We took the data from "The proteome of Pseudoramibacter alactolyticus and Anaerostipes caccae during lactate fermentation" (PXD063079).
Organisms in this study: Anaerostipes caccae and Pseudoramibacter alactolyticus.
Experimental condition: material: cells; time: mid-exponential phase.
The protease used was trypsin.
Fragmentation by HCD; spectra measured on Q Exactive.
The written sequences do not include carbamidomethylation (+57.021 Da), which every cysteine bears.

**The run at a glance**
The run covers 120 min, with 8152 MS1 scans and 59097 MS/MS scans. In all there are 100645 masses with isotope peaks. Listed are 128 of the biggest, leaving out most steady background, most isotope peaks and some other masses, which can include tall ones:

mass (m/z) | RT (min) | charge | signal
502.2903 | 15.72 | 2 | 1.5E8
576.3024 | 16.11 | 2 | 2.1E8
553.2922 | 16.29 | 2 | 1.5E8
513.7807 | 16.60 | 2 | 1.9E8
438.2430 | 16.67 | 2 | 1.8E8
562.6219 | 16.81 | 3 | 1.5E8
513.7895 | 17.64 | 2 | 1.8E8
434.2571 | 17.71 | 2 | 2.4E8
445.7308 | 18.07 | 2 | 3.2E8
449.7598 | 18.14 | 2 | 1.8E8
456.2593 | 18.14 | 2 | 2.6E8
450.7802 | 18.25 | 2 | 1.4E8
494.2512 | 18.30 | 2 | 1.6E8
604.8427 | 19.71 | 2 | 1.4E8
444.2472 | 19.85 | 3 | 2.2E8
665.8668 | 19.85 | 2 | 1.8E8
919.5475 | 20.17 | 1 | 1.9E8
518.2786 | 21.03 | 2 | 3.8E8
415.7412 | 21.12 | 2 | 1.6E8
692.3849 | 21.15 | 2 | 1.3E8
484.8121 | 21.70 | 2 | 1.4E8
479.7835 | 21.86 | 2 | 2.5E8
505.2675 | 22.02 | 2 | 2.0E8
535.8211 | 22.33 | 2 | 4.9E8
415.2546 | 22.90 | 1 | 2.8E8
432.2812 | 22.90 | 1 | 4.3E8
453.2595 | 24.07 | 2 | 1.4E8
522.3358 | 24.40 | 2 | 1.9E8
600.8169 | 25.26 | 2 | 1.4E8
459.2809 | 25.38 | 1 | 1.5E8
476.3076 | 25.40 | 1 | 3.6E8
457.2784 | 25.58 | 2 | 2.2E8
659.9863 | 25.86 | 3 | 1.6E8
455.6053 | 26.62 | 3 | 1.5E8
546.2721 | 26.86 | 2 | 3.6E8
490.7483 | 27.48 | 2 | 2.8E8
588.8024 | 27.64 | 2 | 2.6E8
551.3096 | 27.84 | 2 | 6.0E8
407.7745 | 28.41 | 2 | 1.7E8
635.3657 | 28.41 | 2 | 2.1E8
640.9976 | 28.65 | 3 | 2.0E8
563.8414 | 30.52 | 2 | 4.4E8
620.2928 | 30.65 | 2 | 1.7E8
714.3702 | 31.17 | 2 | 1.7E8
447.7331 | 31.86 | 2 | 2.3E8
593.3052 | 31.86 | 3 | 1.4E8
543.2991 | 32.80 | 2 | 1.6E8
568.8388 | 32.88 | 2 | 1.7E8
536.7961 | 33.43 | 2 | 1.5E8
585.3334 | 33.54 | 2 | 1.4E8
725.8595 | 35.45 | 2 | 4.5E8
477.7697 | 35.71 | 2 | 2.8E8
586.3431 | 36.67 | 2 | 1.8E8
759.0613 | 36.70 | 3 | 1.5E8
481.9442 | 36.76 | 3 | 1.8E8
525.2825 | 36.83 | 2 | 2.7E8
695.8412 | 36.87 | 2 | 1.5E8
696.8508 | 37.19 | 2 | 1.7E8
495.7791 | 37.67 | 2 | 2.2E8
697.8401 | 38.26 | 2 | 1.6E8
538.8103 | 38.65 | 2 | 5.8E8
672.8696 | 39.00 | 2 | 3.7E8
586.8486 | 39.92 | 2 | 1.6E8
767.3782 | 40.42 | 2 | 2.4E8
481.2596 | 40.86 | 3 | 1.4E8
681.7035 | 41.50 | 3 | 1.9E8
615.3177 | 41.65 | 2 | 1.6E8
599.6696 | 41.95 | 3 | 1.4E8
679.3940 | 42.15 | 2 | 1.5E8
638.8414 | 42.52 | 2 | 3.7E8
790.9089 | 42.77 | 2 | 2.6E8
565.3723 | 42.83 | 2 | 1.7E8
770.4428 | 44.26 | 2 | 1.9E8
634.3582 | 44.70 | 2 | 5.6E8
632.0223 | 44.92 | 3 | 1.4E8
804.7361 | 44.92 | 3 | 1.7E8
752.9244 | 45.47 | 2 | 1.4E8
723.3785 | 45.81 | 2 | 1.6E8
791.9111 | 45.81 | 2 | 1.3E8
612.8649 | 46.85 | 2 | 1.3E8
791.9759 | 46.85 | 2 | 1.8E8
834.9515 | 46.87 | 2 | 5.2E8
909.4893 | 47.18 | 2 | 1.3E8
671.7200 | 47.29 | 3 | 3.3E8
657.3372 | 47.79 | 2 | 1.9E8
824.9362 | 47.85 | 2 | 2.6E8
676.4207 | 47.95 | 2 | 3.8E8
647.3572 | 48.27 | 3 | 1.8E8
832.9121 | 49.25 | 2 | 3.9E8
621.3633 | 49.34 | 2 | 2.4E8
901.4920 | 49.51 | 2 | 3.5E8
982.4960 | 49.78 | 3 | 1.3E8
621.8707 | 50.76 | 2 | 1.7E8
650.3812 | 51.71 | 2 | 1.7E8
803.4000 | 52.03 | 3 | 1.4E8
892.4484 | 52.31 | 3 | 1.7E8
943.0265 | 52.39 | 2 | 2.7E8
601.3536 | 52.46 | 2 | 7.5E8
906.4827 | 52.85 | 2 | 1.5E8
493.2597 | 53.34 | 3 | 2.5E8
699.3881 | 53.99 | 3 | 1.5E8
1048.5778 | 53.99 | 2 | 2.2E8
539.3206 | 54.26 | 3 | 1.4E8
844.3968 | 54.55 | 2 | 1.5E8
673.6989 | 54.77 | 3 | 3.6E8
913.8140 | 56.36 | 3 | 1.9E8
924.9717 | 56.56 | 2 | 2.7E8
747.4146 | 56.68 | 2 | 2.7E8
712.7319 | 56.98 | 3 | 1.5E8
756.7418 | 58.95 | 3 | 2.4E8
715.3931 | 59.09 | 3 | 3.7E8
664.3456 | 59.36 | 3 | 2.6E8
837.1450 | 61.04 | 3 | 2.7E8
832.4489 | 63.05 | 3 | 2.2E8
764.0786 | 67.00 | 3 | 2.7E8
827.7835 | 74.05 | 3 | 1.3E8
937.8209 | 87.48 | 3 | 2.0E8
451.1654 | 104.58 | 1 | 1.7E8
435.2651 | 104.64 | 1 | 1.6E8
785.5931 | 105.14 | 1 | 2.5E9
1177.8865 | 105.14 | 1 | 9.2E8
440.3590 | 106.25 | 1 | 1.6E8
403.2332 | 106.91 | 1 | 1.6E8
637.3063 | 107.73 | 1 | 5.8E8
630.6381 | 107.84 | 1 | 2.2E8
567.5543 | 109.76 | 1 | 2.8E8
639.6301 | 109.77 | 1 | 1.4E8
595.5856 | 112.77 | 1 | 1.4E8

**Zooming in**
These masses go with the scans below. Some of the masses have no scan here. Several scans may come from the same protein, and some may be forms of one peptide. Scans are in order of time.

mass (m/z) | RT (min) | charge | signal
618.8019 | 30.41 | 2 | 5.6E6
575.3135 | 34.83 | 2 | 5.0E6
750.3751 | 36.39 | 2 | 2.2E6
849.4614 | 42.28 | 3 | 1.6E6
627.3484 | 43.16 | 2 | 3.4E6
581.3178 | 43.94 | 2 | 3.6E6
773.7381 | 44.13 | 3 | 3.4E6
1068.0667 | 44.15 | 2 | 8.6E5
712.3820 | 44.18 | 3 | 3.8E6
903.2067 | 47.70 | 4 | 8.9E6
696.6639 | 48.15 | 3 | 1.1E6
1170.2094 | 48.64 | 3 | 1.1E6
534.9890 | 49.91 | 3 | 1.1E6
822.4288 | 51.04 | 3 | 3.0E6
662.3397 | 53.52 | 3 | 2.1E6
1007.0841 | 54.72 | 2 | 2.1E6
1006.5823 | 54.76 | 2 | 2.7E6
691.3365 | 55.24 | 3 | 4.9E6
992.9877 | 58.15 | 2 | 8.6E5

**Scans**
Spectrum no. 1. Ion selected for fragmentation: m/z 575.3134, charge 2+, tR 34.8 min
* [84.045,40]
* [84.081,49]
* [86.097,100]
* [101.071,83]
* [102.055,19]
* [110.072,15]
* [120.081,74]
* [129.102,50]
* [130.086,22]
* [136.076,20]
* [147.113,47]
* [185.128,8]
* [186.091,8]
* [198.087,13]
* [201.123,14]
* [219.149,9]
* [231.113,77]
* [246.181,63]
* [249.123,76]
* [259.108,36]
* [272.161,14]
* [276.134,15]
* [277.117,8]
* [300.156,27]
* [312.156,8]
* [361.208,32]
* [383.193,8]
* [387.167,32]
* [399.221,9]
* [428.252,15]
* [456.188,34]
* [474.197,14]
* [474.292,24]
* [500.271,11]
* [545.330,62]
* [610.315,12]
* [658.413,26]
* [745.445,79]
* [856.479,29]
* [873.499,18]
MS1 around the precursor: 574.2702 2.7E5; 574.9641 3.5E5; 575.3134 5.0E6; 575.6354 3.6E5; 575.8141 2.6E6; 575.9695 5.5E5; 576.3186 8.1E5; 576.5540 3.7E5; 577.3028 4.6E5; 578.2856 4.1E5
What each peak is: y1 at 147.113; y2 at 246.181; y3 at 361.208; y4 at 474.292; y5 at 545.330; y6 at 658.413; y7 at 745.445; y8 at 873.499; b2 at 277.117; y1-H2O at 129.102; y1-NH3 at 130.086; y8-NH3 at 856.479; y8-H2O++ at 428.252; b2-H2O at 259.108; b3-H2O at 387.167; b4-H2O at 474.197; a1 at 102.055; a2 at 249.123; internal-LA at 185.128; internal-SL at 201.123; internal-SLA at 272.161; internal-FQ at 276.134; internal-ALD at 300.156; internal-ALDV at 399.221; immonium E-H2O at 84.045; immonium K-NH3 at 84.081; immonium L/I at 86.097; immonium Q at 101.071; immonium F at 120.081
Interpretation: EFQSLALDVK, probability 0.99

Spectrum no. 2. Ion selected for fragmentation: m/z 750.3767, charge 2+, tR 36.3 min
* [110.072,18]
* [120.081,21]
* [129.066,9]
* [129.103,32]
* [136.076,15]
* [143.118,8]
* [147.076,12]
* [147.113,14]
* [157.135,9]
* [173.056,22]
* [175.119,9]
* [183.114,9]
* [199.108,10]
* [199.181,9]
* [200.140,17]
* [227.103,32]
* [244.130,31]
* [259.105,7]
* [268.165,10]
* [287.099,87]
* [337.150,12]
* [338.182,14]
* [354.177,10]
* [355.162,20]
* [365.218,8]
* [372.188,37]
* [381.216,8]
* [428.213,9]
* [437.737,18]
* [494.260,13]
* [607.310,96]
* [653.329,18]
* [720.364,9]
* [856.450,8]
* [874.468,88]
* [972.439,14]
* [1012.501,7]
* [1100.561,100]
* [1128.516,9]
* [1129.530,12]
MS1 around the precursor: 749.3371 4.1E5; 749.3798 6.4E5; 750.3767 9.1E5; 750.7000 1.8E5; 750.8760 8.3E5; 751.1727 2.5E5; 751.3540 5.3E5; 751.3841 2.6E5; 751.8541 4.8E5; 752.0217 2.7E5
What each peak is: y1 at 147.113; y3 at 381.216; y5 at 607.310; y8 at 874.468; y8++ at 437.737; y10 at 1100.561; b2 at 173.056; b3 at 287.099; y1-H2O at 129.103; y8-H2O at 856.450; a3 at 259.105; internal-PE-CO at 199.108; internal-PE at 227.103; internal-PGI at 268.165; internal-PGIP at 365.218; internal-PEPGI at 494.260; immonium F at 120.081
Interpretation: GDNIPEPGIPESFK, probability 0.99

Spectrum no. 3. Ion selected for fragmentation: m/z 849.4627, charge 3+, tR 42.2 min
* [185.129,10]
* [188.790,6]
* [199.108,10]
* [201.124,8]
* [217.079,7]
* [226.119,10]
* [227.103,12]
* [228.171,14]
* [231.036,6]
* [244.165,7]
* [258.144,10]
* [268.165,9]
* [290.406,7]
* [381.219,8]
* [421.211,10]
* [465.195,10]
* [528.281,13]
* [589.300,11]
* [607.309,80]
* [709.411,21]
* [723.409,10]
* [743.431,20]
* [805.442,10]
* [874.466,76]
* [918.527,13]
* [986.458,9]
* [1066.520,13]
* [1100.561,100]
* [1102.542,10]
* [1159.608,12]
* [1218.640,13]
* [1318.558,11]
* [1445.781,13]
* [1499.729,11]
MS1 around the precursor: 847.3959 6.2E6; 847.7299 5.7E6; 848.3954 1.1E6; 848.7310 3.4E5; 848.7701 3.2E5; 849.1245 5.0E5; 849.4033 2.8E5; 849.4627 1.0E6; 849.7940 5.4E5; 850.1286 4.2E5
What each peak is: y3 at 381.219; y5 at 607.309; y8 at 874.466; y10 at 1100.561; y14 at 1499.729; y21++ at 1159.608; b2 at 228.171; b7 at 805.442; b8 at 918.527; b13 at 1445.781; b13++ at 723.409; y5-H2O at 589.300; internal-AI at 185.129; internal-PE-CO at 199.108; internal-PE at 227.103; internal-PGI at 268.165; internal-TYEA at 465.195
Interpretation: VKTYEAIIKGDNIPEPGIPESFK picked at isotope +1, probability 0.90

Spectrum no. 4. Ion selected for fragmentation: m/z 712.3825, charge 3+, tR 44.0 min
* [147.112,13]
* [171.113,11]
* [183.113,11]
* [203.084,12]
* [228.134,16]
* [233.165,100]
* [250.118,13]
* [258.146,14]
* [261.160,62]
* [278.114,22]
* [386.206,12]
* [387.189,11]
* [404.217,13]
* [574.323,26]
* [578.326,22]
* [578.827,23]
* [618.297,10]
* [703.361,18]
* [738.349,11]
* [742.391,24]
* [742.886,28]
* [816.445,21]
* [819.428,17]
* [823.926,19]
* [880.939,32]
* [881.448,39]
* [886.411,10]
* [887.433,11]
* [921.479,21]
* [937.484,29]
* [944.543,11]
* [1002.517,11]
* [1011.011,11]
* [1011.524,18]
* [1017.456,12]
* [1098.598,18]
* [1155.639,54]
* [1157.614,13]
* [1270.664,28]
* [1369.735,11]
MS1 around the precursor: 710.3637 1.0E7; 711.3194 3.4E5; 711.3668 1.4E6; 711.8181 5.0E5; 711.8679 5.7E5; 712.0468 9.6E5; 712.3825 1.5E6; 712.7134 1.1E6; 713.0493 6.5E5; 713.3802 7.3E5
What each peak is: y1 at 147.112; y3 at 404.217; y5 at 574.323; y6 at 703.361; y7 at 816.445; y8 at 944.543; y10 at 1155.639; y10++ at 578.326; y11 at 1270.664; y12 at 1369.735; y13++ at 742.391; y14++ at 823.926; y15++ at 880.939; y16++ at 937.484; y17++ at 1011.011; b2 at 261.160; y2-H2O at 258.146; y3-H2O at 386.206; y3-NH3 at 387.189; y17-NH3++ at 1002.517; b16-NH3++ at 921.479; a2 at 233.165; internal-GI at 171.113; internal-LN at 228.134; internal-NY-CO at 250.118; internal-NY at 278.114; y10++ 13C at 578.827; y13++ 13C at 742.886; y15++ 13C at 881.448
Interpretation: LFLNYNVDPNKLEGIQEK picked at isotope +1, probability 0.99

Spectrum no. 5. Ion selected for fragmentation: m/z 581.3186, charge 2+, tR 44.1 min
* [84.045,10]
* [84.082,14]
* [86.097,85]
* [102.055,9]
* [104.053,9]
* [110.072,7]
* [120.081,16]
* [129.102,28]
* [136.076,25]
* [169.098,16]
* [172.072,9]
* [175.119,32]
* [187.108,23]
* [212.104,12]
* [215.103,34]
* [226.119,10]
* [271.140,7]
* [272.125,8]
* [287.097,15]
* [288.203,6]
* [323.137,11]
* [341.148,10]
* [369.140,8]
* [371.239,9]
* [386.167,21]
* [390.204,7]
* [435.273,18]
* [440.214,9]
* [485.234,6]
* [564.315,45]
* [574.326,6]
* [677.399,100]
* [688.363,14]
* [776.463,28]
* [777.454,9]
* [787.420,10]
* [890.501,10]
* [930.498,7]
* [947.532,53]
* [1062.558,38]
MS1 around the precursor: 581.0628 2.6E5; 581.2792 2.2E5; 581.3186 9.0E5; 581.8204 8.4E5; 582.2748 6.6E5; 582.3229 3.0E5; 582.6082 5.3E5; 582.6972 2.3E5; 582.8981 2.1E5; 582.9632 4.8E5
What each peak is: y1 at 175.119; y2 at 288.203; y3 at 435.273; y4 at 564.315; y5 at 677.399; y6 at 776.463; y8 at 947.532; y9 at 1062.558; b2 at 215.103; b3 at 272.125; b4 at 386.167; b5 at 485.234; y8-NH3 at 930.498; b4-NH3 at 369.140; a2 at 187.108; internal-GN at 172.072; internal-GNV at 271.140; internal-DGN at 287.097; internal-IEF at 390.204; immonium E-H2O at 84.045; immonium L/I at 86.097; immonium E at 102.055; immonium F at 120.081
Interpretation: VDGNVIEFLR, probability 0.99

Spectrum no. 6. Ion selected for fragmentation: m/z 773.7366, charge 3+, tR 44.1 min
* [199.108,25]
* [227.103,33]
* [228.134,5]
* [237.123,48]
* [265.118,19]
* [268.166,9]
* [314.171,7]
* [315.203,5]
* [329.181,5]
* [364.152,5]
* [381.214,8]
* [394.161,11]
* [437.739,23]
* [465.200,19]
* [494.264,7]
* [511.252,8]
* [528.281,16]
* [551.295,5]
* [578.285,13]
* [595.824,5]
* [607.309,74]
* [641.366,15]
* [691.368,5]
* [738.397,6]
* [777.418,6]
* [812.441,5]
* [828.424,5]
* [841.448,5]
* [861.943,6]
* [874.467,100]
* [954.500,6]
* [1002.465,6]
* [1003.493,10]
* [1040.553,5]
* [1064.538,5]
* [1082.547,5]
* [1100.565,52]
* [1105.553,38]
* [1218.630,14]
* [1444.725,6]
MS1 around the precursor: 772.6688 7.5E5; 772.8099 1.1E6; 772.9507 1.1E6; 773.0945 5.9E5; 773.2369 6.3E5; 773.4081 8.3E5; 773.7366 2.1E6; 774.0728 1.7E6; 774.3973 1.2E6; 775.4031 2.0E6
What each peak is: y3 at 381.214; y5 at 607.309; y7 at 777.418; y8 at 874.467; y8++ at 437.739; y10 at 1100.565; b2 at 265.118; b3 at 394.161; b4 at 465.200; b5 at 578.285; b6 at 691.368; b10 at 1105.553; b11 at 1218.630; b13 at 1444.725; y10-H2O at 1082.547; y16-H2O++ at 861.943; y18-NH3++ at 954.500; a2 at 237.123; internal-PE-CO at 199.108; internal-PE at 227.103; internal-NI at 228.134; internal-PGI at 268.166; internal-EAI at 314.171; internal-YEA at 364.152; internal-PEPGI at 494.264
Interpretation: TYEAIIKGDNIPEPGIPESFK picked at isotope +1, probability 0.99

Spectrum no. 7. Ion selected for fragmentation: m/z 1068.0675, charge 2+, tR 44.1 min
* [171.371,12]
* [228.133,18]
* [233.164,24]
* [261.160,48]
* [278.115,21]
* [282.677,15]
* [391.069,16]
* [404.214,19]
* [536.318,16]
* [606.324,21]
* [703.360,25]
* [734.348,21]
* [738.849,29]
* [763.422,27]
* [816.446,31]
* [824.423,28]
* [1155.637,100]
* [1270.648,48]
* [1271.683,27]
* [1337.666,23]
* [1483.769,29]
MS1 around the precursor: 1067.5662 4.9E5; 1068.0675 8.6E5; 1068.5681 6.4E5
What each peak is: y3 at 404.214; y6 at 703.360; y7 at 816.446; y10 at 1155.637; y13 at 1483.769; b2 at 261.160; a2 at 233.164; internal-LN at 228.133; internal-NY at 278.115
Interpretation: LFLNYNVDPNKLEGIQEK picked at isotope +1, probability 0.90

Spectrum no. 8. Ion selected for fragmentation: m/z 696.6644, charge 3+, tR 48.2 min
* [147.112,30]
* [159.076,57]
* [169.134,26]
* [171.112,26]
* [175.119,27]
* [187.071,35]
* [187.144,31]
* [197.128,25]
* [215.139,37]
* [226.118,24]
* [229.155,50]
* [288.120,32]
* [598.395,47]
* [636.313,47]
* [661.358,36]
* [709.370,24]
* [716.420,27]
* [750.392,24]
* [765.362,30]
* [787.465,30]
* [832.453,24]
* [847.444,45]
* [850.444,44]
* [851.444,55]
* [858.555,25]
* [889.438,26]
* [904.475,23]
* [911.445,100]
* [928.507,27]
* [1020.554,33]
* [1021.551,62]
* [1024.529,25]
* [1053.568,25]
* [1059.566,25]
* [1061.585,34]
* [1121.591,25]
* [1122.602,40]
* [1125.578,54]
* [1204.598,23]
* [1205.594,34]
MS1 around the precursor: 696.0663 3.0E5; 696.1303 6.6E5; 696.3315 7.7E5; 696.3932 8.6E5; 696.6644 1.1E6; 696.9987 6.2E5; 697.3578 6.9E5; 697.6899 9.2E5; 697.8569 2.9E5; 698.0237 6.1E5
What each peak is: y1 at 147.112; y7 at 911.445; y8 at 1024.529; y9 at 1125.578; y11++ at 661.358; b2 at 159.076; b3 at 288.120; y7-CH4SO at 847.444; y9-CH4SO at 1061.585
Interpretation: TGEEFDSPVTIGFM[+15.9949]HYLK picked at isotope +1, probability 0.85; or TGEEFDSPVTIGFMH[+15.9949]YLK picked at isotope +1, probability 0.05

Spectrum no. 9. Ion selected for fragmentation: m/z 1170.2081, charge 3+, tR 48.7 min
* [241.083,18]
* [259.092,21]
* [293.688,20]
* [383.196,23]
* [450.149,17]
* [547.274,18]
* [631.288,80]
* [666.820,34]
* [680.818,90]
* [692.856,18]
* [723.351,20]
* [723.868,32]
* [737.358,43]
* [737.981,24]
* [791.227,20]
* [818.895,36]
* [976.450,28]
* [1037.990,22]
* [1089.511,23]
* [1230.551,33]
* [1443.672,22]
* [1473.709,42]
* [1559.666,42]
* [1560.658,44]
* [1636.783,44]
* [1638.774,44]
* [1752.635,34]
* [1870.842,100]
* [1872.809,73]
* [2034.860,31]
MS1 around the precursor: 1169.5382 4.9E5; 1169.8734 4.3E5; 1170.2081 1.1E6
What each peak is: y10 at 1230.551; y13 at 1559.666; y16 at 1870.842; b8 at 976.450; b9 at 1089.511; b11++ at 631.288; b12++ at 680.818; b13 at 1473.709; b13++ at 737.358; b14 at 1636.783; b14++ at 818.895; y2-H2O at 259.092; internal-PDVA at 383.196; y13 13C at 1560.658
Interpretation: AICHELDHLDGVLYPDVAEEPVRDVEEEEE picked at isotope +2, probability 0.90

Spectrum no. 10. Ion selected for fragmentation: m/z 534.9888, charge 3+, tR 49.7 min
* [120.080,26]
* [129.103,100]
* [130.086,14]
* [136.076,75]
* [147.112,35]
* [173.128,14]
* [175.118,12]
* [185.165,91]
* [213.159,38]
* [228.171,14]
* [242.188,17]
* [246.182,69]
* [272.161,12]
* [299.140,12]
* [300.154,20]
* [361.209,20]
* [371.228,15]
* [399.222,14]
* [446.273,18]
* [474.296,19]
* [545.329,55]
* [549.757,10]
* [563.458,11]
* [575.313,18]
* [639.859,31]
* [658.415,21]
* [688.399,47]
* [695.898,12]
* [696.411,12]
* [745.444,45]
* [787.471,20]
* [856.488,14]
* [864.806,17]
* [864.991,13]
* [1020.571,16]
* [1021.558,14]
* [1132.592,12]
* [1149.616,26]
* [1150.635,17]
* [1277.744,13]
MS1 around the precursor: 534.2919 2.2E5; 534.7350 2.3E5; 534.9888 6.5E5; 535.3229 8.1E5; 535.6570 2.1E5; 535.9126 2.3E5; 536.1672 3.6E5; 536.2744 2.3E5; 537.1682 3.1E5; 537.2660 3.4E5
Against scan 1, the neutral mass is about 453.33 Da heavier. Shared peaks include scan 1's y1, y2, y3, y4, y5, y6 and y7.
What each peak is: y1 at 147.112; y2 at 246.182; y3 at 361.209; y4 at 474.296; y5 at 545.329; y6 at 658.415; y7 at 745.444; y9 at 1020.571; y10 at 1149.616; y10++ at 575.313; y12++ at 695.898; b2 at 213.159; y1-H2O at 129.103; y1-NH3 at 130.086; y2-H2O at 228.171; y8-NH3 at 856.488; y10-NH3 at 1132.592; a2 at 185.165; internal-LK at 242.188; internal-SLA at 272.161; internal-ALD at 300.154; internal-LKE at 371.228; internal-ALDV at 399.222; immonium F at 120.080
Interpretation: VLLKEFQSLALDVK, probability 0.99

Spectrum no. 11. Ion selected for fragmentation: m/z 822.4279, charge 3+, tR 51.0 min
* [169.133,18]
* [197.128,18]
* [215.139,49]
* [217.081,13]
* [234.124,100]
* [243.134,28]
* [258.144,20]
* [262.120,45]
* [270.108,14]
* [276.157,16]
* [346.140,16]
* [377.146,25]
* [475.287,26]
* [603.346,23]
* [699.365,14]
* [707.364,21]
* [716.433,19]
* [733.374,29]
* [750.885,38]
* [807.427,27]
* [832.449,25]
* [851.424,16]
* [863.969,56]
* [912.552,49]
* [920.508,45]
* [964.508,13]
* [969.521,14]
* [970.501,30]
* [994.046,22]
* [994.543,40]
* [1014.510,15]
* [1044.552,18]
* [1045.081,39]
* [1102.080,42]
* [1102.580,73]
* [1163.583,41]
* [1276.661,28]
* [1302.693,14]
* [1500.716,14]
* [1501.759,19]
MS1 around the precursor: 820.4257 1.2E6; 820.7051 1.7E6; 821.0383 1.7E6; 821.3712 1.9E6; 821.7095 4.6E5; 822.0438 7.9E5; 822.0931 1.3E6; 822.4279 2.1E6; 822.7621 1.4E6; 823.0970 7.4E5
What each peak is: y2 at 276.157; y6 at 733.374; y7 at 832.449; y10 at 1163.583; y11 at 1276.661; y12++ at 707.364; y13++ at 750.885; y14++ at 807.427; y15++ at 863.969; y16++ at 920.508; y17++ at 994.046; y18++ at 1044.552; y19++ at 1102.080; b2 at 262.120; b3 at 377.146; b7 at 851.424; b8 at 964.508; y2-H2O at 258.144; a2 at 234.124; internal-IE-CO at 215.139; internal-DT at 217.081; internal-IE at 243.134; y17++ 13C at 994.543; y19++ 13C at 1102.580
Interpretation: NFDTFLLISHLGHHVTENIEK picked at isotope +1, probability 0.99

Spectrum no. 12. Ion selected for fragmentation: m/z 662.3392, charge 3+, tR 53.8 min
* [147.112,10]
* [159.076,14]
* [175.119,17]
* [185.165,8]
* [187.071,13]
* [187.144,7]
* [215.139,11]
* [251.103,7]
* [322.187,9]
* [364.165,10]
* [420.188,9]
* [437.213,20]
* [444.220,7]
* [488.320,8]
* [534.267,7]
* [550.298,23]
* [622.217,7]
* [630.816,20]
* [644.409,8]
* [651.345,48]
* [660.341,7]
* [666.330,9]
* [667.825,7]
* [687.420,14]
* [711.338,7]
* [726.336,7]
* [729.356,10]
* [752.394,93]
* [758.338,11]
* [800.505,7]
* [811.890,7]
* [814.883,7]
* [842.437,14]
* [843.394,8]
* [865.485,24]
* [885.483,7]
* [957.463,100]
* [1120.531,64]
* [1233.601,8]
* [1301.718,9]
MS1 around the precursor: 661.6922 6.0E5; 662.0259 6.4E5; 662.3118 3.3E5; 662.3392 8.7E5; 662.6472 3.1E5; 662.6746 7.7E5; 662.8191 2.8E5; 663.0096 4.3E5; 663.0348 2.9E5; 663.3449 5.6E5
What each peak is: y1 at 175.119; y3 at 437.213; y4 at 550.298; y5 at 651.345; y6 at 752.394; y7 at 865.485; b2 at 159.076; b4 at 444.220; b7 at 729.356; b8 at 842.437; b9 at 957.463; b10 at 1120.531; b11 at 1233.601; y3-NH3 at 420.188; b7-H2O at 711.338; internal-IT-CO at 187.144; internal-IT at 215.139
Interpretation: SAERPTSLDYITTIFDR, probability 0.99

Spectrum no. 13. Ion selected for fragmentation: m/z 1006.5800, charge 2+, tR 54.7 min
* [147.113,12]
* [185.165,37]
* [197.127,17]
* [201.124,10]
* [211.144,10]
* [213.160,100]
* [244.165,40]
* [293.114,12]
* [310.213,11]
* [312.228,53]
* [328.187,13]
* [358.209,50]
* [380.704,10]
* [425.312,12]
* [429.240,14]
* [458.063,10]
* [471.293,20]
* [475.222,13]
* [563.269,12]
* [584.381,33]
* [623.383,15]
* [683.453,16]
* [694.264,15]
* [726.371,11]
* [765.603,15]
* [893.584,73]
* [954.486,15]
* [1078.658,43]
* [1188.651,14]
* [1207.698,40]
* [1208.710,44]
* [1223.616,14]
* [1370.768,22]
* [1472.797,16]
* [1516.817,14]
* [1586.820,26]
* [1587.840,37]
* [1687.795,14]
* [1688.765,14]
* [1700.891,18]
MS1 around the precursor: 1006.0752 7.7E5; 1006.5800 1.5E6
What each peak is: y1 at 147.113; y2 at 244.165; y3 at 358.209; y4 at 471.293; y5 at 584.381; y6 at 683.453; y8 at 893.584; y10 at 1078.658; y11 at 1207.698; y12 at 1370.768; b2 at 213.160; b3 at 312.228; b4 at 425.312; b6-H2O at 623.383; a2 at 185.165; internal-PL at 211.144; internal-YE at 293.114; internal-PLV at 310.213; internal-VID at 328.187; y11 13C at 1208.710
Interpretation: LVVIDTYEGQPLVLINPK picked at isotope +1, probability 0.99

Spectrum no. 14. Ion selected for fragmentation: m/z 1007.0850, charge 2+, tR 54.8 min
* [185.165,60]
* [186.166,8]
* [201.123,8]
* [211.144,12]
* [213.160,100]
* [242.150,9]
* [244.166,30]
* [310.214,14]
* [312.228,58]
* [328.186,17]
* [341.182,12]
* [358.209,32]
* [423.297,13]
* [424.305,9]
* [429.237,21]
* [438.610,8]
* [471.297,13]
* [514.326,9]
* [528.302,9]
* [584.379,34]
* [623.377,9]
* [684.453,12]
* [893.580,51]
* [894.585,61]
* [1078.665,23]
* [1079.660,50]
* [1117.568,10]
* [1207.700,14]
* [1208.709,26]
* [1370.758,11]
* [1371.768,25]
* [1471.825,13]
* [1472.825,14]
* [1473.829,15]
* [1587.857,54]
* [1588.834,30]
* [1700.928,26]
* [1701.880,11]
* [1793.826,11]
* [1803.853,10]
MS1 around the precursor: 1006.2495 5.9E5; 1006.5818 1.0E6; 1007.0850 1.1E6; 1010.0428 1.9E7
What each peak is: y2 at 244.166; y3 at 358.209; y4 at 471.297; y5 at 584.379; y8 at 893.580; y10 at 1078.665; y11 at 1207.700; y12 at 1370.758; y13 at 1471.825; b2 at 213.160; b3 at 312.228; y3-NH3 at 341.182; b6-H2O at 623.377; a2 at 185.165; internal-PL at 211.144; internal-PLV at 310.214; internal-VID at 328.186; internal-PLVL at 423.297; internal-VIDT at 429.237; a2 13C at 186.166; y8 13C at 894.585; y10 13C at 1079.660; y11 13C at 1208.709; y12 13C at 1371.768; y13 13C at 1472.825; y13 13C2 at 1473.829
Interpretation: LVVIDTYEGQPLVLINPK picked at isotope +2, probability 0.99

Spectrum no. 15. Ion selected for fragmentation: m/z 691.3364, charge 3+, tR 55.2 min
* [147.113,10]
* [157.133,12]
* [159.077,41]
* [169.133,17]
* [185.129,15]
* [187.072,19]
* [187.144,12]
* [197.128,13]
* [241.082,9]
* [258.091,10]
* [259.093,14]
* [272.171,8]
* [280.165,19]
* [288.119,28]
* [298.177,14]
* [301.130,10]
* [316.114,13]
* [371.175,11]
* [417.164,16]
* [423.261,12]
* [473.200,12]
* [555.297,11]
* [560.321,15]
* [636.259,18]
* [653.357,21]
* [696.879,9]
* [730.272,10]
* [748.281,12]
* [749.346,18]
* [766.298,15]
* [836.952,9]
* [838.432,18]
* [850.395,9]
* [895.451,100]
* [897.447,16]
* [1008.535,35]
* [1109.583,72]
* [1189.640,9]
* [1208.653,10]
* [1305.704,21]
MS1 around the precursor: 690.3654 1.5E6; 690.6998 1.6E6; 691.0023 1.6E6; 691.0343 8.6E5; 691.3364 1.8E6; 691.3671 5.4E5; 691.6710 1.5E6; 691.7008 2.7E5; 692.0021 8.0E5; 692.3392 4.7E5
What each peak is: y1 at 147.113; y3 at 423.261; y4 at 560.321; y6 at 838.432; y7 at 895.451; y8 at 1008.535; y9 at 1109.583; y9++ at 555.297; y10 at 1208.653; y11 at 1305.704; y11++ at 653.357; y12++ at 696.879; b2 at 159.077; b3 at 288.119; b4 at 417.164; b7 at 766.298; b7-H2O at 748.281; internal-PV-CO at 169.133; internal-GE at 187.072; internal-PV at 197.128; internal-EE-H2O at 241.082; internal-EE at 259.093; internal-PVT-H2O at 280.165; internal-PVT at 298.177; internal-HY at 301.130; internal-GEE at 316.114; internal-GFMH at 473.200
Interpretation: TGEEFDSPVTIGFMHYLK picked at isotope +1, probability 0.99

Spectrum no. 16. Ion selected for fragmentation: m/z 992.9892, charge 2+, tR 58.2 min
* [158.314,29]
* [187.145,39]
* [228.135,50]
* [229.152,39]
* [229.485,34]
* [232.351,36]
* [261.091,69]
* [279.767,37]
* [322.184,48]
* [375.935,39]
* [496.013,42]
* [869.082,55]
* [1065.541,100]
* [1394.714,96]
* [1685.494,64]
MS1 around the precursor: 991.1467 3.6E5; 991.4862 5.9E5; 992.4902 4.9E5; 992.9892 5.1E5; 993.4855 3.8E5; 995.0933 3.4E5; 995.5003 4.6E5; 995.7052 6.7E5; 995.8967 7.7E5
What each peak is: y9 at 1065.541; y12 at 1394.714; b2 at 261.091
Interpretation: MEESLTDIINLYQASEK picked at isotope +1, probability 0.60

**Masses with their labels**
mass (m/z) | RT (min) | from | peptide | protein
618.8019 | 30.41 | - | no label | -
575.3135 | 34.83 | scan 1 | EFQSLALDVK | rpoB
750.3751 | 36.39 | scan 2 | GDNIPEPGIPESFK | rpoB
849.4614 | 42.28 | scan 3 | VKTYEAIIKGDNIPEPGIPESFK picked at isotope +1 | rpoB
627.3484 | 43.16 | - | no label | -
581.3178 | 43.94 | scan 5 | VDGNVIEFLR | rpoB
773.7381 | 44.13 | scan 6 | TYEAIIKGDNIPEPGIPESFK picked at isotope +1 | rpoB
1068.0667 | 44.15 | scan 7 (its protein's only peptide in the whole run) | LFLNYNVDPNKLEGIQEK picked at isotope +1 | Uncharacterized protein (B0MJ64) (rests on one peptide)
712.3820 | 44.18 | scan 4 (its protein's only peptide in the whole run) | LFLNYNVDPNKLEGIQEK picked at isotope +1 | Uncharacterized protein (B0MJ64) (rests on one peptide)
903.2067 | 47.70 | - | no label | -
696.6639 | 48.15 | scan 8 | TGEEFDSPVTIGFM[+15.9949]HYLK picked at isotope +1 (site uncertain) | rpoB
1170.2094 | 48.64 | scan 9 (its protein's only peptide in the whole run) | AICHELDHLDGVLYPDVAEEPVRDVEEEEE picked at isotope +2 | def (rests on one peptide)
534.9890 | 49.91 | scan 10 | VLLKEFQSLALDVK | rpoB
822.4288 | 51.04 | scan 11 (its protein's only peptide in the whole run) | NFDTFLLISHLGHHVTENIEK picked at isotope +1 | Uncharacterized protein (B0MJ64) (rests on one peptide)
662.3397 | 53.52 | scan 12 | SAERPTSLDYITTIFDR | accA
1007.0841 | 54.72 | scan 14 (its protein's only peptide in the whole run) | LVVIDTYEGQPLVLINPK picked at isotope +2 | def (rests on one peptide)
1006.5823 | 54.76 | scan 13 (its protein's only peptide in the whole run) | LVVIDTYEGQPLVLINPK picked at isotope +1 | def (rests on one peptide)
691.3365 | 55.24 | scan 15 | TGEEFDSPVTIGFMHYLK picked at isotope +1 | rpoB
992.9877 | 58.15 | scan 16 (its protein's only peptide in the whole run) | MEESLTDIINLYQASEK picked at isotope +1 (uncertain) | Uncharacterized protein (B0MJ64), if the peptide is right (rests on one peptide)

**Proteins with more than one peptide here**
- Scans 1, 2, 3, 5, 6, 8, 10 and 15: 7 peptides of DNA-directed RNA polymerase subunit beta (rpoB, B0MHE5, Anaerostipes caccae). These scans cover residues 1080-1089, 1116-1133 and 1201-1237 of its 1300 residues.
- Scans 4, 7 and 11: 2 peptides of Uncharacterized protein (ANACAC_03669, B0MJ64, Anaerostipes caccae). These scans cover residues 95-133 of its 157 residues. Scan 16 may belong here too.
- Scans 9, 13 and 14: 2 peptides of Peptide deformylase (def, B0MGA2, Anaerostipes caccae). These scans cover residues 58-75 and 128-157 of its 157 residues.